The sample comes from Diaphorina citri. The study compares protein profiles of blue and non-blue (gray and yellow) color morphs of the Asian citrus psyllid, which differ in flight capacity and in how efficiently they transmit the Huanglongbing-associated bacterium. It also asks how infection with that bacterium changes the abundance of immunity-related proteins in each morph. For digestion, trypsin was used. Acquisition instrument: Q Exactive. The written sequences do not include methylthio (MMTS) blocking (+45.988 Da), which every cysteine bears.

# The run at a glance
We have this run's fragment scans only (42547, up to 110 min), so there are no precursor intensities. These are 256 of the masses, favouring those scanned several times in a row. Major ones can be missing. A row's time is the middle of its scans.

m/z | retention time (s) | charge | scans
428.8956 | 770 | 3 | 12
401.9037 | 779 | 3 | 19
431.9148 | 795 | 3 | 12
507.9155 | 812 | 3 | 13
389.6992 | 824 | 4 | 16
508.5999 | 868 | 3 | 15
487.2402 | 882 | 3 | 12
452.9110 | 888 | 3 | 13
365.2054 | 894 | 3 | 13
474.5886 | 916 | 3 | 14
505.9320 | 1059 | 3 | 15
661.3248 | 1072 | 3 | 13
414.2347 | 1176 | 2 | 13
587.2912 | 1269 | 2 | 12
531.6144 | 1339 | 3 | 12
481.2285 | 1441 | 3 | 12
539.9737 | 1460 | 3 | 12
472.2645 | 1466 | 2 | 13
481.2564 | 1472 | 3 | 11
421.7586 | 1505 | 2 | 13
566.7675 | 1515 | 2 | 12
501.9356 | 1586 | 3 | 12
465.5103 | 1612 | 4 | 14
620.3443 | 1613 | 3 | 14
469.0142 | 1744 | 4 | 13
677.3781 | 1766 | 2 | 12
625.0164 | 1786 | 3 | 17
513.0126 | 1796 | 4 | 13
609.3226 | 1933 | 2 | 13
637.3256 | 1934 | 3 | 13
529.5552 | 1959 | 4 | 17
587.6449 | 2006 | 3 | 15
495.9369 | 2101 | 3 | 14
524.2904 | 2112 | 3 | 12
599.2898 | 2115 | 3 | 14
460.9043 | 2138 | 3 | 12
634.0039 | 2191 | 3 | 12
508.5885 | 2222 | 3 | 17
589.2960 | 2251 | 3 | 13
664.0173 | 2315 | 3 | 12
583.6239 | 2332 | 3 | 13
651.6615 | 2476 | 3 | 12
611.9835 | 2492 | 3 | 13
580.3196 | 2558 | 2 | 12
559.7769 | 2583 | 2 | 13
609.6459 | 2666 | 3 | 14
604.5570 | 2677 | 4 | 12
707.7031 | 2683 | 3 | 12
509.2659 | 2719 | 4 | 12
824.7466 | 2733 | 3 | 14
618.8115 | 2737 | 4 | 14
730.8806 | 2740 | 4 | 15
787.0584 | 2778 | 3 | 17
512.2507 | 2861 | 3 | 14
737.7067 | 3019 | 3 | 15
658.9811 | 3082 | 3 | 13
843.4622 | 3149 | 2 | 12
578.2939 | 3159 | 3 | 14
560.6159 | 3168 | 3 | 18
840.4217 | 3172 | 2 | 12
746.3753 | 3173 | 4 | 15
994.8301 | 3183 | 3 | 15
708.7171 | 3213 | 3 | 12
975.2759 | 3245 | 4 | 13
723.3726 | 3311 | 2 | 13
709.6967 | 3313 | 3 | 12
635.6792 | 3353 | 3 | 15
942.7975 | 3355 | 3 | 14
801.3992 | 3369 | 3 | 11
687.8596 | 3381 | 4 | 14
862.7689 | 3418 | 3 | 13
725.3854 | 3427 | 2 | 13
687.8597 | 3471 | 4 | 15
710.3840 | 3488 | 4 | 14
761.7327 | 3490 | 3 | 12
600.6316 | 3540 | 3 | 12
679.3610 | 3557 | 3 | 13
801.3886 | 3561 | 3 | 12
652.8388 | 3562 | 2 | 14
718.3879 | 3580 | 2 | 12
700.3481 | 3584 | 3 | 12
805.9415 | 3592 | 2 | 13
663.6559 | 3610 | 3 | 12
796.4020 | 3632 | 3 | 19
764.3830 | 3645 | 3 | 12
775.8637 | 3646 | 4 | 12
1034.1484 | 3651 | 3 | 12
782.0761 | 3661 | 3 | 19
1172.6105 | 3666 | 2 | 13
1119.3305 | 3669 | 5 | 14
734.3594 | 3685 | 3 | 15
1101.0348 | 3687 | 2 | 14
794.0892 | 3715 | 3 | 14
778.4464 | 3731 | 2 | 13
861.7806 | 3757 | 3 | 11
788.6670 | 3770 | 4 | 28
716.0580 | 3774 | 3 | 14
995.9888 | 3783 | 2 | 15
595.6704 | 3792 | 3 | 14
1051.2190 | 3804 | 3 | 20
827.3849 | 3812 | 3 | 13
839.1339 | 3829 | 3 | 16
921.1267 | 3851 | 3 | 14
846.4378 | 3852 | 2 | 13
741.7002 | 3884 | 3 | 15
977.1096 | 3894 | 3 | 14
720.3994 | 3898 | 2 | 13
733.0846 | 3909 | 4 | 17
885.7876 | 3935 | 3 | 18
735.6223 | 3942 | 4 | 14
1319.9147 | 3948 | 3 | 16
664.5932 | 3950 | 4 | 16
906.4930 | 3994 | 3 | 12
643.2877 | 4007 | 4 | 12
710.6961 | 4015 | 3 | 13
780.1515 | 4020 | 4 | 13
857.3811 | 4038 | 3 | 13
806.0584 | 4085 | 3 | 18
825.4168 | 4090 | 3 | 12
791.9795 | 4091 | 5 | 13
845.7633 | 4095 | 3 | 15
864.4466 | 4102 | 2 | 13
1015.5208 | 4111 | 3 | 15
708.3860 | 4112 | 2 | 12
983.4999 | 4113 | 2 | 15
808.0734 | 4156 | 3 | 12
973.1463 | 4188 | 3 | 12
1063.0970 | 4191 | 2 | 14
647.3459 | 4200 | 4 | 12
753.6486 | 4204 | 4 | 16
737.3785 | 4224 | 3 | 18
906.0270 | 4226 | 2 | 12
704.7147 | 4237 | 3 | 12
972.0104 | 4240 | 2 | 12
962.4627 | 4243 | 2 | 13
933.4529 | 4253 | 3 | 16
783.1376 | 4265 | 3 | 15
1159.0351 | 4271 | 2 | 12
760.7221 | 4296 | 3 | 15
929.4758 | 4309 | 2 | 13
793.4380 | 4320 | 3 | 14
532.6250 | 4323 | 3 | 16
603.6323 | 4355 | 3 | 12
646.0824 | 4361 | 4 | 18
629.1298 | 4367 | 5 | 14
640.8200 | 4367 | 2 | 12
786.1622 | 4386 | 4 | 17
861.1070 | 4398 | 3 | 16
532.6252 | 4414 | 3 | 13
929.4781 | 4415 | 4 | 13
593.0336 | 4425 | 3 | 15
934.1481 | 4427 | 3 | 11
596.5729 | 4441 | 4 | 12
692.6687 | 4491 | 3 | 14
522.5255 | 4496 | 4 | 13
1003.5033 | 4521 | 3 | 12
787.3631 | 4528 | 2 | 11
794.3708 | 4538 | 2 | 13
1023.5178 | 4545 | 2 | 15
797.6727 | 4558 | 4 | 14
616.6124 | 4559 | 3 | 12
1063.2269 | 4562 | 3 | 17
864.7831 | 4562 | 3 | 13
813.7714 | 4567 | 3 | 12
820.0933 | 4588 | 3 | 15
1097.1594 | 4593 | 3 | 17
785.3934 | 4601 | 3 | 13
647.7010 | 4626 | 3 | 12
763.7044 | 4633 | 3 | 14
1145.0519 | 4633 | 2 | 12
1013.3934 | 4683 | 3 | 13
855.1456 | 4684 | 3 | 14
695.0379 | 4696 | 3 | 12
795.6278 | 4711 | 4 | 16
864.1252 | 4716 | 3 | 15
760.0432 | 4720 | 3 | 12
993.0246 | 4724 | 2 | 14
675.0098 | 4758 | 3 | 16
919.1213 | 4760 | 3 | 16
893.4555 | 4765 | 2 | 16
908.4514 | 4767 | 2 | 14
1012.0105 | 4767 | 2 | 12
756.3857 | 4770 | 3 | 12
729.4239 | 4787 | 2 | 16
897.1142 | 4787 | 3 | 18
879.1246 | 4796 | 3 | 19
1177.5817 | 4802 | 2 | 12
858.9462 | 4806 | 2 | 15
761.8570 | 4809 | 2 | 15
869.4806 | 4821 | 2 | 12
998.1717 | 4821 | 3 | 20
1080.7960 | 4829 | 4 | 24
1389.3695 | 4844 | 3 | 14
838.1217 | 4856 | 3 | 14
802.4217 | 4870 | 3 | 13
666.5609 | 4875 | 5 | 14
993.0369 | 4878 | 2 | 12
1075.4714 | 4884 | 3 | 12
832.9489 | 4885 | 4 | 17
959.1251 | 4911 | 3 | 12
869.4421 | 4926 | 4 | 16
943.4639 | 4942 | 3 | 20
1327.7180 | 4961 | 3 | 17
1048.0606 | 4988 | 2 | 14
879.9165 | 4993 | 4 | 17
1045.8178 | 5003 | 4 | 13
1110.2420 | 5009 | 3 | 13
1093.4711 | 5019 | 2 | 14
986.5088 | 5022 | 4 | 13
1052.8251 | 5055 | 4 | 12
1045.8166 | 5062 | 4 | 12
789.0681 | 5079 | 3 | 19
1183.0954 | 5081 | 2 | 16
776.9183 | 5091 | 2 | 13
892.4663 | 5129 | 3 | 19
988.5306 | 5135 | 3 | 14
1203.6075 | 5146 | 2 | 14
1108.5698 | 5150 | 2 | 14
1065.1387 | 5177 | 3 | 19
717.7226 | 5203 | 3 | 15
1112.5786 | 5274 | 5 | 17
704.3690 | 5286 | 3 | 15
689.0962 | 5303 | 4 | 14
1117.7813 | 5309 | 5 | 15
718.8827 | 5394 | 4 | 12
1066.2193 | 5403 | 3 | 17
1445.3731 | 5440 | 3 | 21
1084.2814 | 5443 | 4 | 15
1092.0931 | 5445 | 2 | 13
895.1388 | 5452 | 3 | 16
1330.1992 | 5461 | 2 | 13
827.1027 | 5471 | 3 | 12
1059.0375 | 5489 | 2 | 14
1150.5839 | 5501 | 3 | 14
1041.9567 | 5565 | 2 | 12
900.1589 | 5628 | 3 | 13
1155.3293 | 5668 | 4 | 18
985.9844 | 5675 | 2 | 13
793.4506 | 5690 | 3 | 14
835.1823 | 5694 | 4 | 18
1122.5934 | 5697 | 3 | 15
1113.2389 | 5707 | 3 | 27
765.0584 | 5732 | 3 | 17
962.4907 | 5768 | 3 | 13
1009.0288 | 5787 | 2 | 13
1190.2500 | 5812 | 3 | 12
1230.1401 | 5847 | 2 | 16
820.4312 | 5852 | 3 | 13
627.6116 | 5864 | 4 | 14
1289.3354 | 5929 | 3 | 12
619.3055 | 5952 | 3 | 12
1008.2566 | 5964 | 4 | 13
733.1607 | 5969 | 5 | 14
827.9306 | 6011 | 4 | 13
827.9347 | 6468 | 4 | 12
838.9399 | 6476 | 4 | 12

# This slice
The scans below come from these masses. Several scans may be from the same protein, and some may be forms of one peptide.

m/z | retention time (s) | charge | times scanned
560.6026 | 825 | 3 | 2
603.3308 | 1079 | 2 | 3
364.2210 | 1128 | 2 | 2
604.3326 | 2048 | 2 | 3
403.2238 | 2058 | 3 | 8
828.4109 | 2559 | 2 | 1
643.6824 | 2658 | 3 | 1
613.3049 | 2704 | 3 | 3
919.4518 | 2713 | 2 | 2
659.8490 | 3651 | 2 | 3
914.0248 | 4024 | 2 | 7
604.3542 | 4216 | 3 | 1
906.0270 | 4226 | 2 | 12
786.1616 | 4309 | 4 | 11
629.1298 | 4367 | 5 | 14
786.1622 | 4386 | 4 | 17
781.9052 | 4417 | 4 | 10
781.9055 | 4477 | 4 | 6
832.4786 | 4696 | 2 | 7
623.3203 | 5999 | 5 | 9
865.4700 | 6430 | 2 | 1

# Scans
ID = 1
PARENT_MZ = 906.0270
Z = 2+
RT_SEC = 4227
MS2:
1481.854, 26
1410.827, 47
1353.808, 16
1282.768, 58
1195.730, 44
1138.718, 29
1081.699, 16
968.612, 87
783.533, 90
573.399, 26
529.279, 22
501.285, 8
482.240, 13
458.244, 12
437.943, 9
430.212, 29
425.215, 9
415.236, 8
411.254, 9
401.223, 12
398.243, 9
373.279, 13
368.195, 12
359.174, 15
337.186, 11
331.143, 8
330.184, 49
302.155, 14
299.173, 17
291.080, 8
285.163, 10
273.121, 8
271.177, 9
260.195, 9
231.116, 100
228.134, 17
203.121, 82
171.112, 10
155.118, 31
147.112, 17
Identified fragments:
* 147.112 = y1 +K
* 260.195 = y2 +L
* 373.279 = y3 +L
* 573.399 = y5 +SL
* 783.533 = y7 +PL
* 968.612 = y9 +GQ
* 1081.699 = y10 +I
* 1138.718 = y11 +G
* 1195.730 = y12 +G
* 1282.768 = y13 +S
* 1353.808 = y14 +A
* 1410.827 = y15 +G
* 1481.854 = y16 +A
* 231.116 = b2 +VM
* 330.184 = b3 +V
* 401.223 = b4 +A
* 458.244 = b5 +G
* 529.279 = b6 +A
* 203.121 = a2
* 501.285 = a6
* 171.112 = internal-VA
* 228.134 = internal-VAG
* 273.121 = internal-GASG
* 299.173 = internal-IGQ
* 302.155 = internal-MVA
* 359.174 = internal-MVAG
Rank 1: VMVAGASGGIGQPLSLLLK 99%
Source protein: Malate dehydrogenase, mitochondrial (LOC103509286, A0A3Q0IXQ7)

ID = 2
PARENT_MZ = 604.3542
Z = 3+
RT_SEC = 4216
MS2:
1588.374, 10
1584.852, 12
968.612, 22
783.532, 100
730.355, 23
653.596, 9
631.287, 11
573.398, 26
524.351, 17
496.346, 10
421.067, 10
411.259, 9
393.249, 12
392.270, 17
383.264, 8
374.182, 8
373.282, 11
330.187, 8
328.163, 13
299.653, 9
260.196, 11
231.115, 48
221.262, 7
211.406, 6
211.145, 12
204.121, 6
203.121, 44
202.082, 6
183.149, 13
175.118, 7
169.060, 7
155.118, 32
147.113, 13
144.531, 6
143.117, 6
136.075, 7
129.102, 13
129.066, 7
The same neutral mass as scan 1, at another charge and at about the same time. The peaks in common include scan 1's b2, b3, y1, y2, y3, y5, y7 and y9.
Identified fragments:
* 147.113 = y1 +K
* 260.196 = y2 +L
* 373.282 = y3 +L
* 573.398 = y5 +SL
* 783.532 = y7 +PL
* 392.270 = y7^2
* 968.612 = y9 +GQ
* 231.115 = b2 +VM
* 330.187 = b3 +V
* 730.355 = b9
* 129.102 = y1-18
* 383.264 = y7-18^2
* 203.121 = a2
* 129.066 = internal-AG
* 183.149 = internal-PL-28
* 202.082 = internal-SGG
* 211.145 = internal-PL
* 411.259 = internal-PLSL
Rank 1: VMVAGASGGIGQPLSLLLK 99%
Source protein: Malate dehydrogenase, mitochondrial (LOC103509286, A0A3Q0IXQ7)

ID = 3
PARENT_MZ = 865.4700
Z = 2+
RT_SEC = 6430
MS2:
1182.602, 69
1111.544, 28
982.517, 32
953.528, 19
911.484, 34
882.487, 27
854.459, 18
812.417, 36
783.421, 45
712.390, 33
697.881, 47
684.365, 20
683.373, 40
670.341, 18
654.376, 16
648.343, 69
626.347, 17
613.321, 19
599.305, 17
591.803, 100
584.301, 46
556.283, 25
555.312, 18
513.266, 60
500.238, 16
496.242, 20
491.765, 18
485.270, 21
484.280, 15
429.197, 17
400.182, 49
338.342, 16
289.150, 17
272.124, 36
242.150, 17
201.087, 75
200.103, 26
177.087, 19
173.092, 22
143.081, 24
Identified fragments: nothing assigned
Rank 1: unidentified

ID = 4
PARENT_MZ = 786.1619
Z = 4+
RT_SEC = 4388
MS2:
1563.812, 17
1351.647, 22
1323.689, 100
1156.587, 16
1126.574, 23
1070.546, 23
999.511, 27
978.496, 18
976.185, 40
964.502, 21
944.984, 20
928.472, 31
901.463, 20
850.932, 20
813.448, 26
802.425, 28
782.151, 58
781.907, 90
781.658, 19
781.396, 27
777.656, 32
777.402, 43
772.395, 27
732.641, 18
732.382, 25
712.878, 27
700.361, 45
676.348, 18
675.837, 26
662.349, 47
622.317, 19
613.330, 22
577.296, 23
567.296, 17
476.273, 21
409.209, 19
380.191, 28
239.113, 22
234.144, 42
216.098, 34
Identified fragments:
* 234.144 = y2 +SK
* 476.273 = y4 +IE
* 613.330 = y5 +H
* 700.361 = y6 +S
* 813.448 = y7 +L
* 928.472 = y8 +D
* 999.511 = y9 +A
* 1070.546 = y10 +A
* 1323.689 = y13 +PGV
* 662.349 = y13^2
* 712.878 = y14^2 +T
* 781.396 = y15^2 +H
* 944.984 = y18^2 +DIV
* 1126.574 = y21^2 +SLY
* 976.185 = y27^3
* 216.098 = b2 +QS
* 772.395 = y15-18^2
* 409.209 = b4-17
* 622.317 = b6-18
* 380.191 = b7-18^2
* 1351.647 = b12-17
* 675.837 = b12-18^2
* 732.382 = b13-18^2
* 1563.812 = b14-17
* 850.932 = b15-17^2
* 901.463 = b16-17^2
* 978.496 = b18-17^2
* 1156.587 = b22-17^2
* 781.658 = parent-18^4
* 781.907 = parent-17^4
* 239.113 = internal-HT
* 782.151 = parent-17^4 isotope
Rank 1: QSPLVDHLSLYDIVHTPGVAADLSHIESK 99%
Source protein: Malate dehydrogenase, mitochondrial (LOC103509286, A0A3Q0IXQ7)

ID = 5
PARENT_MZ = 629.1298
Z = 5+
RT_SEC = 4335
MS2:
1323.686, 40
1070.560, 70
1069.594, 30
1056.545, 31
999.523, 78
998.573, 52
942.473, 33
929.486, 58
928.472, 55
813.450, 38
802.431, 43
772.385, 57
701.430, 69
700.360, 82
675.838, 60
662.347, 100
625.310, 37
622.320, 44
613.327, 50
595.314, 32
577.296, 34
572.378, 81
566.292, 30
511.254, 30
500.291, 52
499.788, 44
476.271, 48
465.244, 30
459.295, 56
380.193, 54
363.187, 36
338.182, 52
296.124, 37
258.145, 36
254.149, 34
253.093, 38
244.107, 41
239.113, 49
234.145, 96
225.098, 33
Same neutral mass as scan 4, at another charge. Shared peaks include scan 4's y2, y4, y5, y6, y7, y8, y13 and y13^2.
Identified fragments:
* 234.145 = y2 +SK
* 363.187 = y3 +E
* 476.271 = y4 +I
* 613.327 = y5 +H
* 700.360 = y6 +S
* 813.450 = y7 +L
* 928.472 = y8 +D
* 1323.686 = y13
* 662.347 = y13^2
* 595.314 = y5-18
* 296.124 = b3-17
* 622.320 = b6-18
* 380.193 = b7-18^2
* 675.838 = b12-18^2
* 225.098 = internal-SH
* 239.113 = internal-HT
* 253.093 = internal-DH
* 254.149 = internal-PGV
* 338.182 = internal-HLS
* 465.244 = internal-LVDH
* 511.254 = internal-PGVAAD
Rank 1: QSPLVDHLSLYDIVHTPGVAADLSHIESK 90%
Source protein: Malate dehydrogenase, mitochondrial (LOC103509286, A0A3Q0IXQ7)

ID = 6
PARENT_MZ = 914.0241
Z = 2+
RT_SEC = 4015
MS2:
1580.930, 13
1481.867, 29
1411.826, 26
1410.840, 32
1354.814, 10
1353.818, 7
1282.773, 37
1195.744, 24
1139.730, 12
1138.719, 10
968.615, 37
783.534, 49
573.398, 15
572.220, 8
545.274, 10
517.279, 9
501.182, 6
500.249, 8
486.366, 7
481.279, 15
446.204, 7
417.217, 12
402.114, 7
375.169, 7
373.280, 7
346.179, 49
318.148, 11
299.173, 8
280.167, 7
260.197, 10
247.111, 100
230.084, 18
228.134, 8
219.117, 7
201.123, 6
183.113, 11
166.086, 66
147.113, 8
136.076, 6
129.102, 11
Against scan 2, the neutral mass is about 15.99 Da heavier. Shared peaks include that scan's y1, y2, y3, y5, y7 and y9. Shifted by that mass: scan 2's b2 to 247.111, b3 to 346.179.
Identified fragments:
* 147.113 = y1 +K
* 260.197 = y2 +L
* 373.280 = y3 +L
* 486.366 = y4 +L
* 573.398 = y5 +S
* 783.534 = y7 +PL
* 968.615 = y9 +GQ
* 1138.719 = y11 +GI
* 1195.744 = y12 +G
* 1282.773 = y13 +S
* 1353.818 = y14 +A
* 1410.840 = y15 +G
* 1481.867 = y16 +A
* 1580.930 = y17 +V
* 247.111 = b2 +VM(+15.99)
* 346.179 = b3 +V
* 417.217 = b4 +A
* 545.274 = b6 +GA
* 129.102 = y1-18
* 183.113 = b2-64
* 481.279 = b6-64
* 219.117 = a2
* 517.279 = a6
* 201.123 = internal-LS
* 228.134 = internal-VAG
* 299.173 = internal-IGQ
* 318.148 = internal-M(+15.99)VA
* 375.169 = internal-M(+15.99)VAG
* 1139.730 = y11 isotope
* 1354.814 = y14 isotope
Rank 1: VM(+15.99)VAGASGGIGQPLSLLLK 99%
Source protein: Malate dehydrogenase, mitochondrial (LOC103509286, A0A3Q0IXQ7)

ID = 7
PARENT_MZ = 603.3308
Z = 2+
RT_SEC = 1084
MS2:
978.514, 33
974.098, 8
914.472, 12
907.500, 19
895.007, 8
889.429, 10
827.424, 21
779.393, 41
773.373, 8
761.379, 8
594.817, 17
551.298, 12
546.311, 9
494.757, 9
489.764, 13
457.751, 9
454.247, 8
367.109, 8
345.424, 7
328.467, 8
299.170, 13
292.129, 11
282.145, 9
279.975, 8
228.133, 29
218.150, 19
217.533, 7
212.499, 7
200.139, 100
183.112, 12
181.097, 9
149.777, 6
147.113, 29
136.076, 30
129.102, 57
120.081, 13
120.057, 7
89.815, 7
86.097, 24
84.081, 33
Identified fragments:
* 147.113 = y1 +K
* 218.150 = y2 +A
* 779.393 = y7
* 454.247 = y8^2 +K
* 978.514 = y9 +A
* 489.764 = y9^2
* 546.311 = y10^2 +I
* 228.133 = b2 +NI
* 299.170 = b3 +A
* 889.429 = b8
* 494.757 = b9^2 +V
* 129.102 = y1-18
* 761.379 = y7-18
* 282.145 = b3-17
* 200.139 = a2
* 594.817 = parent-17^2
* 84.081 = Imm-K-17
* 86.097 = Imm-L/I
* 120.081 = Imm-F
Rank 1: NIAKGEEFVAK 99%
Source protein: Malate dehydrogenase, mitochondrial (LOC103509286, A0A3Q0IXQ7)

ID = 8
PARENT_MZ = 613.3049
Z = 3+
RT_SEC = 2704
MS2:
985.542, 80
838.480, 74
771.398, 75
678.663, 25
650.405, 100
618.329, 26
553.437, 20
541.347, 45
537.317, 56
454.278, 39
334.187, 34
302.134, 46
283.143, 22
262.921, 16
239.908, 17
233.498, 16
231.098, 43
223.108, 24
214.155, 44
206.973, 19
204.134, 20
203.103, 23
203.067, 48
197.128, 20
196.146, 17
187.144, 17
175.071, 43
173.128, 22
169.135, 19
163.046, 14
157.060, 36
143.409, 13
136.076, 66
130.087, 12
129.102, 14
Identified fragments:
* 204.134 = y2 +GK
* 454.278 = y4 +HL
* 650.405 = y6 +PV
* 838.480 = y8 +ST
* 985.542 = y9 +F
* 618.329 = y11^2 +SY
* 203.067 = b2 +SD
* 302.134 = b3 +V
* 129.102 = y1-18
* 130.087 = y1-17
* 175.071 = a2
* 169.135 = internal-PV-28
* 197.128 = internal-PV
* 203.103 = internal-TE-28
* 231.098 = internal-TE
* 334.187 = internal-PVH
* 136.076 = Imm-Y
Rank 1: SDVTEASYFSTPVHLGK 99%
Source protein: Malate dehydrogenase, mitochondrial (LOC103509286, A0A3Q0IXQ7)

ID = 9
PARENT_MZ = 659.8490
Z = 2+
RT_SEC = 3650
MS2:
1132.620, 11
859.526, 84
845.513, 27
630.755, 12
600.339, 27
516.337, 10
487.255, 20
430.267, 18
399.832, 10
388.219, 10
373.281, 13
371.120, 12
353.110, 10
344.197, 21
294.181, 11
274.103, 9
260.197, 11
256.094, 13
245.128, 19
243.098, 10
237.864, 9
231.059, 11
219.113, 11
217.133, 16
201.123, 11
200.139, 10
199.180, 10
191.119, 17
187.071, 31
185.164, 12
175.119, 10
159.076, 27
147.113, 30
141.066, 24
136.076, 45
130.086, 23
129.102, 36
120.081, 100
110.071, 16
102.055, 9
Identified fragments: nothing assigned
Rank 1: none found

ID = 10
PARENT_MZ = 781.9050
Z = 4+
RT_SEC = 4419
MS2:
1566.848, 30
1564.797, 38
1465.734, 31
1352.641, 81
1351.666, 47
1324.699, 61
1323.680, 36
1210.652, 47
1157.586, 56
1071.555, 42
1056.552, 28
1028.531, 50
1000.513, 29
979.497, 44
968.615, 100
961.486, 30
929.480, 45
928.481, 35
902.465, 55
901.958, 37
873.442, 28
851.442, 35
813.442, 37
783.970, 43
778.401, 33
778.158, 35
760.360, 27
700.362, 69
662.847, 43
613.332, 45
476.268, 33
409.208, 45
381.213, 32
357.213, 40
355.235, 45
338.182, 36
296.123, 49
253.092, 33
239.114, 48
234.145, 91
Relative to scan 5, this peptide measures about 17.02 Da lighter. Shared peaks include that scan's y2, y4, y5, y6, y7, y8 and y13.
Identified fragments:
* 234.145 = y2 +SK
* 476.268 = y4 +IE
* 613.332 = y5 +H
* 700.362 = y6 +S
* 813.442 = y7 +L
* 928.481 = y8 +D
* 1323.680 = y13
* 296.123 = b3 +(-17.03)-QSP
* 409.208 = b4 +L
* 760.360 = b7 +VDH
* 873.442 = b8 +L
* 1351.666 = b12
* 1056.552 = b10-17
* 381.213 = a4
* 338.182 = internal-HLS
Rank 1: (-17.03)-QSPLVDHLSLYDIVHTPGVAADLSHIESK 90%
Source protein: Malate dehydrogenase, mitochondrial (LOC103509286, A0A3Q0IXQ7)

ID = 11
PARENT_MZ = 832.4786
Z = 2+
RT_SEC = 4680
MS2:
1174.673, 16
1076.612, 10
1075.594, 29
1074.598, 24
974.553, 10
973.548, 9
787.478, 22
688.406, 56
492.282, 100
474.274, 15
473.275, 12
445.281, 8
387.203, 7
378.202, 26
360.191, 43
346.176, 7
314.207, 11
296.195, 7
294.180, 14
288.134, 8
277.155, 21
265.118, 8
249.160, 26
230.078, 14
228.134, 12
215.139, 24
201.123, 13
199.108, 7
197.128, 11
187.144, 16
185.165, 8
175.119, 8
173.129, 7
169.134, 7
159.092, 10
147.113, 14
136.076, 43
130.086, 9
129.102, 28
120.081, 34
Identified fragments:
* 147.113 = y1 +K
* 294.180 = y2 +F
* 492.282 = y4 +PT
* 688.406 = y6 +PV
* 787.478 = y7 +V
* 973.548 = y8 +W
* 1074.598 = y9 +T
* 277.155 = b2 +LY
* 378.202 = b3 +T
* 129.102 = y1-18
* 130.086 = y1-17
* 474.274 = y4-18
* 360.191 = b3-18
* 473.275 = b4-18
* 249.160 = a2
* 169.134 = internal-VP-28
* 173.129 = internal-VT-28
* 187.144 = internal-TL-28
* 197.128 = internal-VP
* 199.108 = internal-PT
* 201.123 = internal-VT
* 215.139 = internal-TL
* 265.118 = internal-YT
* 288.134 = internal-TW
* 296.195 = internal-VPV
* 314.207 = internal-TLV
* 346.176 = internal-PTF
* 387.203 = internal-VTW
* 120.081 = Imm-F
* 136.076 = Imm-Y
* 159.092 = Imm-W
* 974.553 = y8 isotope
* 1075.594 = y9 isotope
Rank 1: LYTLVTWVPVPTFK 99%
Source protein: Large ribosomal subunit protein eL31 (Q0PXV8)

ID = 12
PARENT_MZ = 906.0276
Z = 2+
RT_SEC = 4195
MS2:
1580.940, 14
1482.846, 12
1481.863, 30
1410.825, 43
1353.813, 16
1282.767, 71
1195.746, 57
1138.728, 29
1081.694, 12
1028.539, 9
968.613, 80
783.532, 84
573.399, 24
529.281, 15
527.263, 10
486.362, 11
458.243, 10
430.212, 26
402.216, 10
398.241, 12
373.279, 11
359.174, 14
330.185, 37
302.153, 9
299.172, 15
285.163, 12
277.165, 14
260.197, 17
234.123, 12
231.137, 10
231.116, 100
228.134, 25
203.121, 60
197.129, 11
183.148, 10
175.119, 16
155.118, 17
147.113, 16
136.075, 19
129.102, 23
Same neutral mass as scan 2, at another charge and at about the same time. Shared peaks include that scan's b2, b3, y1, y2, y3, y5, y7 and y9.
Identified fragments:
* 147.113 = y1 +K
* 260.197 = y2 +L
* 373.279 = y3 +L
* 486.362 = y4 +L
* 573.399 = y5 +S
* 783.532 = y7 +PL
* 968.613 = y9 +GQ
* 1081.694 = y10 +I
* 1138.728 = y11 +G
* 1195.746 = y12 +G
* 1282.767 = y13 +S
* 1353.813 = y14 +A
* 1410.825 = y15 +G
* 1481.863 = y16 +A
* 1580.940 = y17 +V
* 231.116 = b2 +VM
* 330.185 = b3 +V
* 458.243 = b5 +AG
* 529.281 = b6 +A
* 129.102 = y1-18
* 203.121 = a2
* 228.134 = internal-VAG
* 299.172 = internal-IGQ
* 302.153 = internal-MVA
* 359.174 = internal-MVAG
Rank 1: VMVAGASGGIGQPLSLLLK 99%
Source protein: Malate dehydrogenase, mitochondrial (LOC103509286, A0A3Q0IXQ7)

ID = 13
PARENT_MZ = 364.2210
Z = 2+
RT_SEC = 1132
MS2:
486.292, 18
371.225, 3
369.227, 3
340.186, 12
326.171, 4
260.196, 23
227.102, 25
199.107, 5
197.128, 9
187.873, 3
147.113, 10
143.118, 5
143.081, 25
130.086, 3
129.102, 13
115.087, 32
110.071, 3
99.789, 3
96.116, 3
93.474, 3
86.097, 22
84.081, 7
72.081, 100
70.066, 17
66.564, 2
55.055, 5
Identified fragments:
* 147.113 = y1 +K
* 260.196 = y2 +L
* 486.292 = y4 +PE
* 143.081 = b2 +AA
* 129.102 = y1-18
* 130.086 = y1-17
* 371.225 = y3-18
* 115.087 = a2
* 197.128 = internal-VP
* 199.107 = internal-PE-28
* 227.102 = internal-PE
* 326.171 = internal-VPE
* 340.186 = internal-PEL
* 70.066 = Imm-P
* 72.081 = Imm-V
* 84.081 = Imm-K-17
* 86.097 = Imm-L/I
Rank 1: AAVPELK 95%
Source protein: Malate dehydrogenase, mitochondrial (LOC103509286, A0A3Q0IXQ7)

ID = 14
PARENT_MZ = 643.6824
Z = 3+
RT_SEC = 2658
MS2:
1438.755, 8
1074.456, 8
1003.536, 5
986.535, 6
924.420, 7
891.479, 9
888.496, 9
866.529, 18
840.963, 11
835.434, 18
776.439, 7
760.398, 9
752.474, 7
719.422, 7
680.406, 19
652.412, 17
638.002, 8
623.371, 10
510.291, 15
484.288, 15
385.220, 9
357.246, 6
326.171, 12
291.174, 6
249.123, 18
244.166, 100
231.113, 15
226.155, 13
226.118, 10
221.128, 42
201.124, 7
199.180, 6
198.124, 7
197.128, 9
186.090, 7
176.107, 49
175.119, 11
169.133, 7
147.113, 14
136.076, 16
Identified fragments:
* 147.113 = y1 +K
* 244.166 = y2 +P
* 357.246 = y3 +I
* 866.529 = y8
* 776.439 = y14^2
* 840.963 = y15^2 +E
* 891.479 = y16^2 +T
* 249.123 = b2 +FT
* 226.155 = y2-18
* 652.412 = y6-18
* 231.113 = b2-18
* 221.128 = a2
* 638.002 = parent-17^3
* 169.133 = internal-PV-28
* 197.128 = internal-PV
* 326.171 = internal-PVE
* 484.288 = internal-QNLK
* 510.291 = internal-PVEIA
* 623.371 = internal-PVEIAI
Rank 1: FTEDSQNLKPVEIAIPK 90%
Source protein: LOW QUALITY PROTEIN: serine protease inhibitor 88Ea-like (LOC103508342, A0A3Q0IR78)

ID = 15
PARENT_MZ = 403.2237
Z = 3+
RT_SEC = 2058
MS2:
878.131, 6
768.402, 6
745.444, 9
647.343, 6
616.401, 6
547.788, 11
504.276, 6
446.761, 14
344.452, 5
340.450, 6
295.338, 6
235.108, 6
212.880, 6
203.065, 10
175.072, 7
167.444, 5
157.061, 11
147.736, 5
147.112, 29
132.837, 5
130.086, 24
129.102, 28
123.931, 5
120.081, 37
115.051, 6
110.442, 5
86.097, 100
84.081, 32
Identified fragments:
* 147.112 = y1 +K
* 616.401 = y5
* 745.444 = y6 +E
* 446.761 = y7^2 +F
* 504.276 = y8^2 +D
* 547.788 = y9^2 +S
* 129.102 = y1-18
* 130.086 = y1-17
* 175.072 = internal-SD-28
* 203.065 = internal-SD
* 84.081 = Imm-K-17
* 86.097 = Imm-L/I
* 120.081 = Imm-F
Rank 1: LSDFEKELVK 99%
Source protein: Malate dehydrogenase, mitochondrial (LOC103509286, A0A3Q0IXQ7)

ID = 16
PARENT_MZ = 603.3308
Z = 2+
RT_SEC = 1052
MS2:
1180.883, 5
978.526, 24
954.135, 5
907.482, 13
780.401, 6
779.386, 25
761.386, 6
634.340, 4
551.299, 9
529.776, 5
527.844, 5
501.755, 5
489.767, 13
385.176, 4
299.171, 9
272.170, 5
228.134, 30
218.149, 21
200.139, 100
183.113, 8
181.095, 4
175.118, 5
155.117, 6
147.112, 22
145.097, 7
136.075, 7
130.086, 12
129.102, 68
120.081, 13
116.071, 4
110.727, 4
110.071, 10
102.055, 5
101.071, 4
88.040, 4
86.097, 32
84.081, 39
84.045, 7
Same precursor as scan 7. Recurring here: scan 7's b2, b3, y1, y2, y7, y9 and y9^2.
Identified fragments:
* 147.112 = y1 +K
* 218.149 = y2 +A
* 779.386 = y7
* 907.482 = y8 +K
* 978.526 = y9 +A
* 489.767 = y9^2
* 228.134 = b2 +NI
* 299.171 = b3 +A
* 129.102 = y1-18
* 130.086 = y1-17
* 761.386 = y7-18
* 200.139 = a2
* 84.045 = Imm-E-18
* 84.081 = Imm-K-17
* 86.097 = Imm-L/I
* 102.055 = Imm-E
* 120.081 = Imm-F
Rank 1: NIAKGEEFVAK 99%
Source protein: Malate dehydrogenase, mitochondrial (LOC103509286, A0A3Q0IXQ7)

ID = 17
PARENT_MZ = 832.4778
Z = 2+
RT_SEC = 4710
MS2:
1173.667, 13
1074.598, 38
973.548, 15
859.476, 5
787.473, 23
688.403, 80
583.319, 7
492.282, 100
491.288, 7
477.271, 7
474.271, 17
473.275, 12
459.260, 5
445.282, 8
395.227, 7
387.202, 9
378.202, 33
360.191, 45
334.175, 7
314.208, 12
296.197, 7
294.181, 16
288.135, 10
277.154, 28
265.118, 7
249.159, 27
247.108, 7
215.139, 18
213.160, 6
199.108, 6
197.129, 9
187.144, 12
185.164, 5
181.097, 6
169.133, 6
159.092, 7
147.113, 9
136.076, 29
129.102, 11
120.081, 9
The same precursor as scan 11 and at about the same time. Shared peaks include that scan's b3, y1, y2, y4, y6, y7, y8 and y9.
Identified fragments:
* 147.113 = y1 +K
* 294.181 = y2 +F
* 395.227 = y3 +T
* 492.282 = y4 +P
* 688.403 = y6 +PV
* 787.473 = y7 +V
* 973.548 = y8 +W
* 1074.598 = y9 +T
* 1173.667 = y10 +V
* 277.154 = b2 +LY
* 378.202 = b3 +T
* 491.288 = b4 +L
* 129.102 = y1-18
* 474.271 = y4-18
* 360.191 = b3-18
* 473.275 = b4-18
* 859.476 = b7-18
* 249.159 = a2
* 169.133 = internal-VP-28
* 181.097 = internal-PT-18
* 185.164 = internal-LV-28
* 187.144 = internal-TL-28
* 197.129 = internal-VP
* 199.108 = internal-PT
* 213.160 = internal-LV
* 215.139 = internal-TL
* 247.108 = internal-YT-18
* 265.118 = internal-YT
* 288.135 = internal-TW
* 296.197 = internal-VPV
* 314.208 = internal-TLV
* 387.202 = internal-VTW
* 477.271 = internal-YTLV
* 120.081 = Imm-F
* 136.076 = Imm-Y
* 159.092 = Imm-W
Rank 1: LYTLVTWVPVPTFK 99%
Source protein: Large ribosomal subunit protein eL31 (Q0PXV8)

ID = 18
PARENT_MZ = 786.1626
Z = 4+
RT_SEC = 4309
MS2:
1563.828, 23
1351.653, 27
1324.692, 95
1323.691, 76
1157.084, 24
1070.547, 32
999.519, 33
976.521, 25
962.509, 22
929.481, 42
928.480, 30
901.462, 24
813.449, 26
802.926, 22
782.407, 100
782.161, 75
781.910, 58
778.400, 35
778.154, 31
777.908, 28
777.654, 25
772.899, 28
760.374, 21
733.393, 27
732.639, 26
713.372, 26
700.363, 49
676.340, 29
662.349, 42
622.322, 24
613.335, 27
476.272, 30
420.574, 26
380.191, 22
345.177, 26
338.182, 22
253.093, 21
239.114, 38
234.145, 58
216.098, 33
Same precursor as scan 4. The peaks in common include scan 4's y5, y6, y7, y8, y9, y10, y13 and y13^2.
Identified fragments:
* 234.145 = y2 +SK
* 476.272 = y4 +IE
* 613.335 = y5 +H
* 700.363 = y6 +S
* 813.449 = y7 +L
* 928.480 = y8 +D
* 999.519 = y9 +A
* 1070.547 = y10 +A
* 1323.691 = y13 +PGV
* 662.349 = y13^2
* 216.098 = b2 +QS
* 345.177 = y3-18
* 622.322 = b6-18
* 380.191 = b7-18^2
* 1351.653 = b12-17
* 782.407 = b14-17^2
* 901.462 = b16-17^2
* 781.910 = parent-17^4
* 239.114 = internal-HT
* 253.093 = internal-DH
* 338.182 = internal-HLS
* 782.161 = parent-17^4 isotope
* 1324.692 = y13 isotope
Rank 1: QSPLVDHLSLYDIVHTPGVAADLSHIESK 90%
Source protein: Malate dehydrogenase, mitochondrial (LOC103509286, A0A3Q0IXQ7)

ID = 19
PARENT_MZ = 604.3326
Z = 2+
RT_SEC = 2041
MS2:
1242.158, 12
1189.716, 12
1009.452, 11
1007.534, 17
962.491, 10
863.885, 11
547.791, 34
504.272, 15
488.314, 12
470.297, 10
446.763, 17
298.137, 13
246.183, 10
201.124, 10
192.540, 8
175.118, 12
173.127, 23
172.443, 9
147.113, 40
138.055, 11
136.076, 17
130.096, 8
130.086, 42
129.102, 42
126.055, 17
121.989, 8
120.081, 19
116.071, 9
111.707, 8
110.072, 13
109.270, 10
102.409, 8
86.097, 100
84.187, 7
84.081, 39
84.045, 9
Same neutral mass as scan 15, in a different charge state and at about the same time. Recurring here: scan 15's y1, y7^2, y8^2 and y9^2.
Identified fragments:
* 147.113 = y1 +K
* 246.183 = y2 +V
* 488.314 = y4 +EL
* 446.763 = y7^2 +FEK
* 1007.534 = y8 +D
* 504.272 = y8^2
* 547.791 = y9^2 +S
* 201.124 = b2 +LS
* 962.491 = b8
* 129.102 = y1-18
* 130.086 = y1-17
* 470.297 = y4-18
* 298.137 = b3-18
* 173.127 = a2
* 84.045 = Imm-E-18
* 84.081 = Imm-K-17
* 86.097 = Imm-L/I
* 120.081 = Imm-F
Rank 1: LSDFEKELVK 99%
Source protein: Malate dehydrogenase, mitochondrial (LOC103509286, A0A3Q0IXQ7)

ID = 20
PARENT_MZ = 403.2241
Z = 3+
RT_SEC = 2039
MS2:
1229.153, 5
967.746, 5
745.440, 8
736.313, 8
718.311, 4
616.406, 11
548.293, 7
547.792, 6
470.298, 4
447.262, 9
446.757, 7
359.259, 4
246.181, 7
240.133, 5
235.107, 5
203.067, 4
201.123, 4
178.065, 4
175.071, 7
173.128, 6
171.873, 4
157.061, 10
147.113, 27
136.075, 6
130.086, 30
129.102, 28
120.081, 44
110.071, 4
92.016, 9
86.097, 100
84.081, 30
The same neutral mass as scan 19, at another charge and at about the same time. Recurring here: scan 19's b2, y1, y2, y7^2 and y9^2.
Identified fragments:
* 147.113 = y1 +K
* 246.181 = y2 +V
* 359.259 = y3 +L
* 616.406 = y5 +KE
* 745.440 = y6 +E
* 446.757 = y7^2 +F
* 547.792 = y9^2 +SD
* 201.123 = b2 +LS
* 129.102 = y1-18
* 130.086 = y1-17
* 470.298 = y4-18
* 173.128 = a2
* 175.071 = internal-SD-28
* 203.067 = internal-SD
* 84.081 = Imm-K-17
* 86.097 = Imm-L/I
* 120.081 = Imm-F
* 548.293 = y9^2 isotope
Rank 1: LSDFEKELVK 99%
Source protein: Malate dehydrogenase, mitochondrial (LOC103509286, A0A3Q0IXQ7)

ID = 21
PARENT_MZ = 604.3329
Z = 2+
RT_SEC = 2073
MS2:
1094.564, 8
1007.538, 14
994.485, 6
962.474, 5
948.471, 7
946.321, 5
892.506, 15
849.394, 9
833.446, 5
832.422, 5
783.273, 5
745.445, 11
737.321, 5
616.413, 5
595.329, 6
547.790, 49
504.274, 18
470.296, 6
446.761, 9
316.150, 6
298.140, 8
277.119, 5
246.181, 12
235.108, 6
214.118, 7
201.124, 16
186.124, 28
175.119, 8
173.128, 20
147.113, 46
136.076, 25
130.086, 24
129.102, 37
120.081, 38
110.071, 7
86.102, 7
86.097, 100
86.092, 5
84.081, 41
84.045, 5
The same precursor as scan 19. Shared peaks include scan 19's b2, b8, y1, y2, y7^2, y8, y8^2 and y9^2.
Identified fragments:
* 147.113 = y1 +K
* 246.181 = y2 +V
* 745.445 = y6
* 892.506 = y7 +F
* 446.761 = y7^2
* 1007.538 = y8 +D
* 504.274 = y8^2
* 1094.564 = y9 +S
* 547.790 = y9^2
* 201.124 = b2 +LS
* 316.150 = b3 +D
* 849.394 = b7
* 962.474 = b8 +L
* 129.102 = y1-18
* 130.086 = y1-17
* 470.296 = y4-18
* 298.140 = b3-18
* 173.128 = a2
* 595.329 = parent-18^2
* 277.119 = internal-FE
* 84.045 = Imm-E-18
* 84.081 = Imm-K-17
* 86.097 = Imm-L/I
* 120.081 = Imm-F
Rank 1: LSDFEKELVK 99%
Source protein: Malate dehydrogenase, mitochondrial (LOC103509286, A0A3Q0IXQ7)

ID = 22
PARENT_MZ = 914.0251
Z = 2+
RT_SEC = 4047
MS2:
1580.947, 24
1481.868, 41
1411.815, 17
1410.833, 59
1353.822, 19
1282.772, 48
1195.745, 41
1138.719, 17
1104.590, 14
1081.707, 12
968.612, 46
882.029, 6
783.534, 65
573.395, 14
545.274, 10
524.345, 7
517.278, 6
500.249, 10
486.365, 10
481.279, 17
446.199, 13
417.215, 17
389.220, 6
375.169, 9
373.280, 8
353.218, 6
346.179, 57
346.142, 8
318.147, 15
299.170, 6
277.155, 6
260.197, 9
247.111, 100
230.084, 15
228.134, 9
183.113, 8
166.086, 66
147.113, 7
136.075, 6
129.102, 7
Same precursor as scan 6. Recurring here: that scan's y7, y9, y11, y12, y13, y15, y16 and y17.
Identified fragments:
* 147.113 = y1 +K
* 260.197 = y2 +L
* 373.280 = y3 +L
* 486.365 = y4 +L
* 573.395 = y5 +S
* 783.534 = y7 +PL
* 968.612 = y9 +GQ
* 1081.707 = y10 +I
* 1138.719 = y11 +G
* 1195.745 = y12 +G
* 1282.772 = y13 +S
* 1410.833 = y15 +GA
* 1481.868 = y16 +A
* 1580.947 = y17 +V
* 247.111 = b2 +VM(+15.99)
* 346.179 = b3 +V
* 417.215 = b4 +A
* 545.274 = b6 +GA
* 129.102 = y1-18
* 183.113 = b2-64
* 353.218 = b4-64
* 481.279 = b6-64
* 389.220 = a4
* 517.278 = a6
* 882.029 = parent-64^2
* 228.134 = internal-VAG
* 299.170 = internal-IGQ
* 318.147 = internal-M(+15.99)VA
* 375.169 = internal-M(+15.99)VAG
* 524.345 = internal-PLSLL
Rank 1: VM(+15.99)VAGASGGIGQPLSLLLK 99%
Source protein: Malate dehydrogenase, mitochondrial (LOC103509286, A0A3Q0IXQ7)

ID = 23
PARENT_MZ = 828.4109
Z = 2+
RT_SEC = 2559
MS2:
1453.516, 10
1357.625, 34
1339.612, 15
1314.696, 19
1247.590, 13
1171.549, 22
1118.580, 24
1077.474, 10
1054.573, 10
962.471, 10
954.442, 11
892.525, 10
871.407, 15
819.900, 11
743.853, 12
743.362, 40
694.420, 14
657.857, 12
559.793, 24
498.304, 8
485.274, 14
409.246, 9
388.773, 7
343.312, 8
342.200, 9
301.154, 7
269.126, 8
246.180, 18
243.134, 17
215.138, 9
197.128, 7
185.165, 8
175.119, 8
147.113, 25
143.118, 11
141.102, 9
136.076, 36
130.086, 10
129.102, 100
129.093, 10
Identified fragments:
* 147.113 = y1 +K
* 246.180 = y2 +V
* 409.246 = y3 +Y
* 871.407 = y7
* 1171.549 = y10 +SNV
* 1357.625 = y12 +GE
* 743.362 = y13^2 +K
* 485.274 = b5
* 1247.590 = b12
* 129.102 = y1-18
* 130.086 = y1-17
* 1339.612 = y12-18
* 143.118 = a2
* 819.900 = parent-17^2
* 215.138 = internal-IE-28
* 243.134 = internal-IE
* 301.154 = internal-SNV
* 342.200 = internal-VIE
* 136.076 = Imm-Y
Rank 1: GLKGESNVIECAYVK 99%
Source protein: Malate dehydrogenase, mitochondrial (LOC103509286, A0A3Q0IXQ7)

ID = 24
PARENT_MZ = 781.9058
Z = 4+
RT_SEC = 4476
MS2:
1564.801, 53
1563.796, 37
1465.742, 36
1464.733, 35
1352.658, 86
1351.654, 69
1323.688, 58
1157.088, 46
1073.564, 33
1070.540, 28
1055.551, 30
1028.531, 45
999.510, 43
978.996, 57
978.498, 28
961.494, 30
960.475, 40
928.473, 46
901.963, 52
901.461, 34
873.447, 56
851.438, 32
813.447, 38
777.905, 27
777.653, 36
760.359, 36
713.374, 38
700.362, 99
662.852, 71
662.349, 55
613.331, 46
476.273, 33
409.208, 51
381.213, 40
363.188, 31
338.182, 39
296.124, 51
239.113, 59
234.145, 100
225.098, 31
The same precursor as scan 10. Recurring here: that scan's b12, y2, y4, y5, y6, y7, y8 and y13.
Identified fragments:
* 234.145 = y2 +SK
* 363.188 = y3 +E
* 476.273 = y4 +I
* 613.331 = y5 +H
* 700.362 = y6 +S
* 813.447 = y7 +L
* 928.473 = y8 +D
* 999.510 = y9 +A
* 1070.540 = y10 +A
* 1323.688 = y13 +PGV
* 662.349 = y13^2
* 296.124 = b3 +(-17.03)-QSP
* 409.208 = b4 +L
* 760.359 = b7 +VDH
* 873.447 = b8 +L
* 960.475 = b9 +S
* 1073.564 = b10 +L
* 1351.654 = b12 +YD
* 1464.733 = b13 +I
* 1563.796 = b14 +V
* 901.461 = b16^2 +HT
* 978.498 = b18^2 +PG
* 1055.551 = b10-18
* 381.213 = a4
* 777.653 = parent-17^4
* 225.098 = internal-SH
* 239.113 = internal-HT
* 338.182 = internal-HLS
* 662.852 = y13^2 isotope
* 777.905 = parent-17^4 isotope
* 901.963 = b16^2 isotope
* 978.996 = b18^2 isotope
* 1352.658 = b12 isotope
* 1465.742 = b13 isotope
* 1564.801 = b14 isotope
Rank 1: (-17.03)-QSPLVDHLSLYDIVHTPGVAADLSHIESK 99%
Source protein: Malate dehydrogenase, mitochondrial (LOC103509286, A0A3Q0IXQ7)

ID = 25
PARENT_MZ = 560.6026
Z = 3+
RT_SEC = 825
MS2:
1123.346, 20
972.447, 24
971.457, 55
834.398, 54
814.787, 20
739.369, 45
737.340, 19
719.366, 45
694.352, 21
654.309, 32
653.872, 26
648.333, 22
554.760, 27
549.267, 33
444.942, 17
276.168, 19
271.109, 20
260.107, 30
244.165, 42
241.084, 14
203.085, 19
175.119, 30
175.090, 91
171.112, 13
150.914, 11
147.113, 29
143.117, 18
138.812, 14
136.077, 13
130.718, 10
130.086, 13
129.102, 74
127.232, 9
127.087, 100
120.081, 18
Identified fragments:
* 175.119 = y1 +R
* 549.267 = y5
* 648.333 = y6 +V
* 719.366 = y7 +A
* 834.398 = y8 +D
* 971.457 = y9 +H
* 554.760 = y10^2 +H
* 654.309 = y12^2 +AQ
* 739.369 = y14^2 +GI
* 203.085 = b2 +AM
* 260.107 = b3 +G
* 175.090 = a2
* 143.117 = internal-GI-28
* 171.112 = internal-GI
Rank 1: AMGIAQHHDAVSGTER 99%
Source protein: Lysosomal alpha-mannosidase-like (LOC103508309, A0A3Q0IR37)

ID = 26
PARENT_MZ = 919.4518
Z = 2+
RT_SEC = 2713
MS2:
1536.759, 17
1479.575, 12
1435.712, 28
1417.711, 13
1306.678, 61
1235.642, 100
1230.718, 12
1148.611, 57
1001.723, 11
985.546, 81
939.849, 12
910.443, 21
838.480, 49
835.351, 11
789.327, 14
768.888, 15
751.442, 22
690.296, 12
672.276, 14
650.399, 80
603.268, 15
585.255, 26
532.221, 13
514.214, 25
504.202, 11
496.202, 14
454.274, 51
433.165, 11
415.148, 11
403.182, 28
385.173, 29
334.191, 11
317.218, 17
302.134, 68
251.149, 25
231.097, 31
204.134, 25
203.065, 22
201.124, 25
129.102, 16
The same neutral mass as scan 8, at another charge and at about the same time. The peaks in common include scan 8's b2, b3, y2, y4, y6, y8 and y9.
Identified fragments:
* 204.134 = y2 +GK
* 317.218 = y3 +L
* 454.274 = y4 +H
* 650.399 = y6 +PV
* 751.442 = y7 +T
* 838.480 = y8 +S
* 985.546 = y9 +F
* 1148.611 = y10 +Y
* 1235.642 = y11 +S
* 1306.678 = y12 +A
* 1435.712 = y13 +E
* 1536.759 = y14 +T
* 768.888 = y14^2
* 203.065 = b2 +SD
* 302.134 = b3 +V
* 403.182 = b4 +T
* 532.221 = b5 +E
* 603.268 = b6 +A
* 690.296 = b7 +S
* 129.102 = y1-18
* 1417.711 = y13-18
* 385.173 = b4-18
* 514.214 = b5-18
* 585.255 = b6-18
* 672.276 = b7-18
* 835.351 = b8-18
* 910.443 = parent-18^2
* 201.124 = internal-VT
* 231.097 = internal-TE
* 251.149 = internal-HL
Rank 1: SDVTEASYFSTPVHLGK 99%
Source protein: Malate dehydrogenase, mitochondrial (LOC103509286, A0A3Q0IXQ7)

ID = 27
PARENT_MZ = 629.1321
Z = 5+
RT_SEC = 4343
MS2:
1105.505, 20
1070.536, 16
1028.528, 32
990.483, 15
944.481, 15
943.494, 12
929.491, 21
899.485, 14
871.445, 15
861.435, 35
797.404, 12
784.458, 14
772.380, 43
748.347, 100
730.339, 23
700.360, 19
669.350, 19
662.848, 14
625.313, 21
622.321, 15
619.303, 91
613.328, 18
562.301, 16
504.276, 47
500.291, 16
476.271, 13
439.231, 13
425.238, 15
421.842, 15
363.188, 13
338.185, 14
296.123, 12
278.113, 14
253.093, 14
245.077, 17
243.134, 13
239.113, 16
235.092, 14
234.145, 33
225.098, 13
Same neutral mass as scan 18, at another charge. Shared peaks include that scan's y2, y4, y5, y6 and y10.
Identified fragments:
* 234.145 = y2 +SK
* 363.188 = y3 +E
* 476.271 = y4 +I
* 613.328 = y5 +H
* 700.360 = y6 +S
* 1070.536 = y10
* 296.123 = b3-17
* 622.321 = b6-18
Rank 1: QSPLVDHLSLYDIVHTPGVAADLSHIESK 60%
Source protein: Malate dehydrogenase, mitochondrial (LOC103509286, A0A3Q0IXQ7), if the peptide is right

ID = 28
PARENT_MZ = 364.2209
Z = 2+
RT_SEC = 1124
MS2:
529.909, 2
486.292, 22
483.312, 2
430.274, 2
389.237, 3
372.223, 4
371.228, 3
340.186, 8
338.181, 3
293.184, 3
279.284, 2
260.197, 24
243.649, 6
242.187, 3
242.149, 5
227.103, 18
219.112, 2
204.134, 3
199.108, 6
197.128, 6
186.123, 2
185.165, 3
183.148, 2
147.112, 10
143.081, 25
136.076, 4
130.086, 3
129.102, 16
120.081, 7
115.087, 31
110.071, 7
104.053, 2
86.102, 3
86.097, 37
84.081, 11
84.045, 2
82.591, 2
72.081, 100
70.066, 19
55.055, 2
The same precursor as scan 13 and at about the same time. The peaks in common include that scan's b2, y1, y2 and y4.
Identified fragments:
* 147.112 = y1 +K
* 260.197 = y2 +L
* 389.237 = y3 +E
* 486.292 = y4 +P
* 243.649 = y4^2
* 293.184 = y5^2 +V
* 143.081 = b2 +AA
* 242.149 = b3 +V
* 129.102 = y1-18
* 130.086 = y1-17
* 242.187 = y2-18
* 371.228 = y3-18
* 115.087 = a2
* 197.128 = internal-VP
* 199.108 = internal-PE-28
* 227.103 = internal-PE
* 340.186 = internal-PEL
* 70.066 = Imm-P
* 72.081 = Imm-V
* 84.045 = Imm-E-18
* 84.081 = Imm-K-17
* 86.097 = Imm-L/I
Rank 1: AAVPELK 99%
Source protein: Malate dehydrogenase, mitochondrial (LOC103509286, A0A3Q0IXQ7)

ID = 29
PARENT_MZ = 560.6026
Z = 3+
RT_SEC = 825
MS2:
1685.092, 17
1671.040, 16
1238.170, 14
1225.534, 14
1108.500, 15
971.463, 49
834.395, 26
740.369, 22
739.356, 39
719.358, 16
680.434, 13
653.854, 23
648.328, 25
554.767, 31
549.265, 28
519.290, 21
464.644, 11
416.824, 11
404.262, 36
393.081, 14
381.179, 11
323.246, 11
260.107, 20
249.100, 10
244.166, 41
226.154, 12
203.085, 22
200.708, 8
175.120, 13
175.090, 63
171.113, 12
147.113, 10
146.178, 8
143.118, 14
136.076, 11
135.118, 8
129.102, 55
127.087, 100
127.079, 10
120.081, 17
Same precursor as scan 25 and at about the same time. Recurring here: that scan's y1, y5, y6, y7, y8, y9, y10^2 and y14^2.
Identified fragments:
* 175.120 = y1 +R
* 549.265 = y5
* 648.328 = y6 +V
* 719.358 = y7 +A
* 834.395 = y8 +D
* 971.463 = y9 +H
* 1108.500 = y10 +H
* 554.767 = y10^2
* 739.356 = y14^2
* 203.085 = b2 +AM
* 260.107 = b3 +G
* 175.090 = a2
Rank 1: AMGIAQHHDAVSGTER 99%
Source protein: Lysosomal alpha-mannosidase-like (LOC103508309, A0A3Q0IR37)

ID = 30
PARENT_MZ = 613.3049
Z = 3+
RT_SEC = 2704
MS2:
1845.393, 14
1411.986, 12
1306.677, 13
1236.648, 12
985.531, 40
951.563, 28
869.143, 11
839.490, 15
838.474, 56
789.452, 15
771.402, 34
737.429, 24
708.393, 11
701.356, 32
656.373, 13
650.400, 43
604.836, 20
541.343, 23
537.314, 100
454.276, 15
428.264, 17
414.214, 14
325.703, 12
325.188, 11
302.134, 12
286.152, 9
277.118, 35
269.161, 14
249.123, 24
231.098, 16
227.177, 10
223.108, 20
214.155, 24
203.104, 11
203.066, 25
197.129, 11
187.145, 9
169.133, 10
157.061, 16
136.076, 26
Same precursor as scan 8 and at about the same time. Recurring here: scan 8's b2, b3, y4, y6, y8 and y9.
Identified fragments:
* 454.276 = y4
* 650.400 = y6 +PV
* 325.703 = y6^2
* 838.474 = y8 +ST
* 985.531 = y9 +F
* 1306.677 = y12 +ASY
* 203.066 = b2 +SD
* 302.134 = b3 +V
* 136.076 = Imm-Y
Rank 1: SDVTEASYFSTPVHLGK 90%
Source protein: Malate dehydrogenase, mitochondrial (LOC103509286, A0A3Q0IXQ7)

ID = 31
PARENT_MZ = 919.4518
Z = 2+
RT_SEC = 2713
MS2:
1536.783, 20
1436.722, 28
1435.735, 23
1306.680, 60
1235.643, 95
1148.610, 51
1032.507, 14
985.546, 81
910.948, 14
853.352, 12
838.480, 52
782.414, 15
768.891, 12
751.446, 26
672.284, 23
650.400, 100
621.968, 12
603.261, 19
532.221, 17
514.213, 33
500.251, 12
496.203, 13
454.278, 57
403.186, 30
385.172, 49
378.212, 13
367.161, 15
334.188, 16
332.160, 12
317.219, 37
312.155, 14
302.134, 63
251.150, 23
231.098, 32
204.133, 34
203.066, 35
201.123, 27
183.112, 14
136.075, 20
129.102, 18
Same precursor as scan 26 and at about the same time. Recurring here: that scan's y8, y9, y10, y11, y12, y13, y14 and y14^2.
Identified fragments:
* 204.133 = y2 +GK
* 317.219 = y3 +L
* 454.278 = y4 +H
* 650.400 = y6 +PV
* 751.446 = y7 +T
* 838.480 = y8 +S
* 985.546 = y9 +F
* 1148.610 = y10 +Y
* 1235.643 = y11 +S
* 1306.680 = y12 +A
* 1435.735 = y13 +E
* 1536.783 = y14 +T
* 768.891 = y14^2
* 203.066 = b2 +SD
* 302.134 = b3 +V
* 403.186 = b4 +T
* 532.221 = b5 +E
* 603.261 = b6 +A
* 853.352 = b8 +SY
* 129.102 = y1-18
* 385.172 = b4-18
* 514.213 = b5-18
* 672.284 = b7-18
* 910.948 = parent-17^2
* 183.112 = internal-VT-18
* 201.123 = internal-VT
* 231.098 = internal-TE
* 251.150 = internal-HL
* 334.188 = internal-PVH
* 136.075 = Imm-Y
Rank 1: SDVTEASYFSTPVHLGK 99%
Source protein: Malate dehydrogenase, mitochondrial (LOC103509286, A0A3Q0IXQ7)

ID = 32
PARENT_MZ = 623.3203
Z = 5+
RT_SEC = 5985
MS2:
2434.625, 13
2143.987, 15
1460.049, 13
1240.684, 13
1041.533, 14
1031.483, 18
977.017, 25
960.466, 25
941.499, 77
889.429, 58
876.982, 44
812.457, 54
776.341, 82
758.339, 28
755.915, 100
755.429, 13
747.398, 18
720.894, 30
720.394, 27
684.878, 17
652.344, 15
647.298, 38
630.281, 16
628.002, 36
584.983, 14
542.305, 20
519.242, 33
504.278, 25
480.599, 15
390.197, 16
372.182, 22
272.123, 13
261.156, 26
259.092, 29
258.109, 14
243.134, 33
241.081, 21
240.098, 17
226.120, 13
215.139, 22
Identified fragments: nothing assigned
Rank 1: no reliable match

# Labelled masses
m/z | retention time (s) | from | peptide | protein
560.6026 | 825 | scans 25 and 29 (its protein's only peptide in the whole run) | AMGIAQHHDAVSGTER | Lysosomal alpha-mannosidase-like (A0A3Q0IR37) (rests on one peptide)
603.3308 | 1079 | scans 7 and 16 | NIAKGEEFVAK | Malate dehydrogenase, mitochondrial (A0A3Q0IXQ7)
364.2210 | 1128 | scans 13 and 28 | AAVPELK | Malate dehydrogenase, mitochondrial (A0A3Q0IXQ7)
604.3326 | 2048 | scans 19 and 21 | LSDFEKELVK | Malate dehydrogenase, mitochondrial (A0A3Q0IXQ7)
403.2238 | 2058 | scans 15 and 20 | LSDFEKELVK | Malate dehydrogenase, mitochondrial (A0A3Q0IXQ7)
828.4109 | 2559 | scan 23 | GLKGESNVIECAYVK | Malate dehydrogenase, mitochondrial (A0A3Q0IXQ7)
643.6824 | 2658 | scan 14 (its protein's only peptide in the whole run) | FTEDSQNLKPVEIAIPK | LOW QUALITY PROTEIN: serine protease inhibitor 88Ea-like (A0A3Q0IR78) (rests on one peptide)
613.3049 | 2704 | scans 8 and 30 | SDVTEASYFSTPVHLGK | Malate dehydrogenase, mitochondrial (A0A3Q0IXQ7)
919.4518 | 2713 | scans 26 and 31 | SDVTEASYFSTPVHLGK | Malate dehydrogenase, mitochondrial (A0A3Q0IXQ7)
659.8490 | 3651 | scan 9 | unlabelled | -
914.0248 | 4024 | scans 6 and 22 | VM(+15.99)VAGASGGIGQPLSLLLK | Malate dehydrogenase, mitochondrial (A0A3Q0IXQ7)
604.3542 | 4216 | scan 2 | VMVAGASGGIGQPLSLLLK | Malate dehydrogenase, mitochondrial (A0A3Q0IXQ7)
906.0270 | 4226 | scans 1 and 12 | VMVAGASGGIGQPLSLLLK | Malate dehydrogenase, mitochondrial (A0A3Q0IXQ7)
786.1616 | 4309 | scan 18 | QSPLVDHLSLYDIVHTPGVAADLSHIESK | Malate dehydrogenase, mitochondrial (A0A3Q0IXQ7)
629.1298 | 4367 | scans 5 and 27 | QSPLVDHLSLYDIVHTPGVAADLSHIESK | Malate dehydrogenase, mitochondrial (A0A3Q0IXQ7)
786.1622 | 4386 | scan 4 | QSPLVDHLSLYDIVHTPGVAADLSHIESK | Malate dehydrogenase, mitochondrial (A0A3Q0IXQ7)
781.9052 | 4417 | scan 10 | (-17.03)-QSPLVDHLSLYDIVHTPGVAADLSHIESK | Malate dehydrogenase, mitochondrial (A0A3Q0IXQ7)
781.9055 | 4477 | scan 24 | (-17.03)-QSPLVDHLSLYDIVHTPGVAADLSHIESK | Malate dehydrogenase, mitochondrial (A0A3Q0IXQ7)
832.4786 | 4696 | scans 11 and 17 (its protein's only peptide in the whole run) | LYTLVTWVPVPTFK | Large ribosomal subunit protein eL31 (Q0PXV8) (rests on one peptide)
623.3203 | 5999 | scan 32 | unlabelled | -
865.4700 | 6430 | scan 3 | unlabelled | -

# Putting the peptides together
- Scans 1, 2, 4, 5, 6, 7, 8, 10, 12, 13, 15, 16, 18, 19, 20, 21, 22, 23, 24, 26, 28, 30 and 31: 7 peptides of Malate dehydrogenase, mitochondrial (LOC103509286, A0A3Q0IXQ7). These scans cover residues 28-75, 177-208, 220-236 and 238-248 of its 249 residues. Scan 27 may belong here too.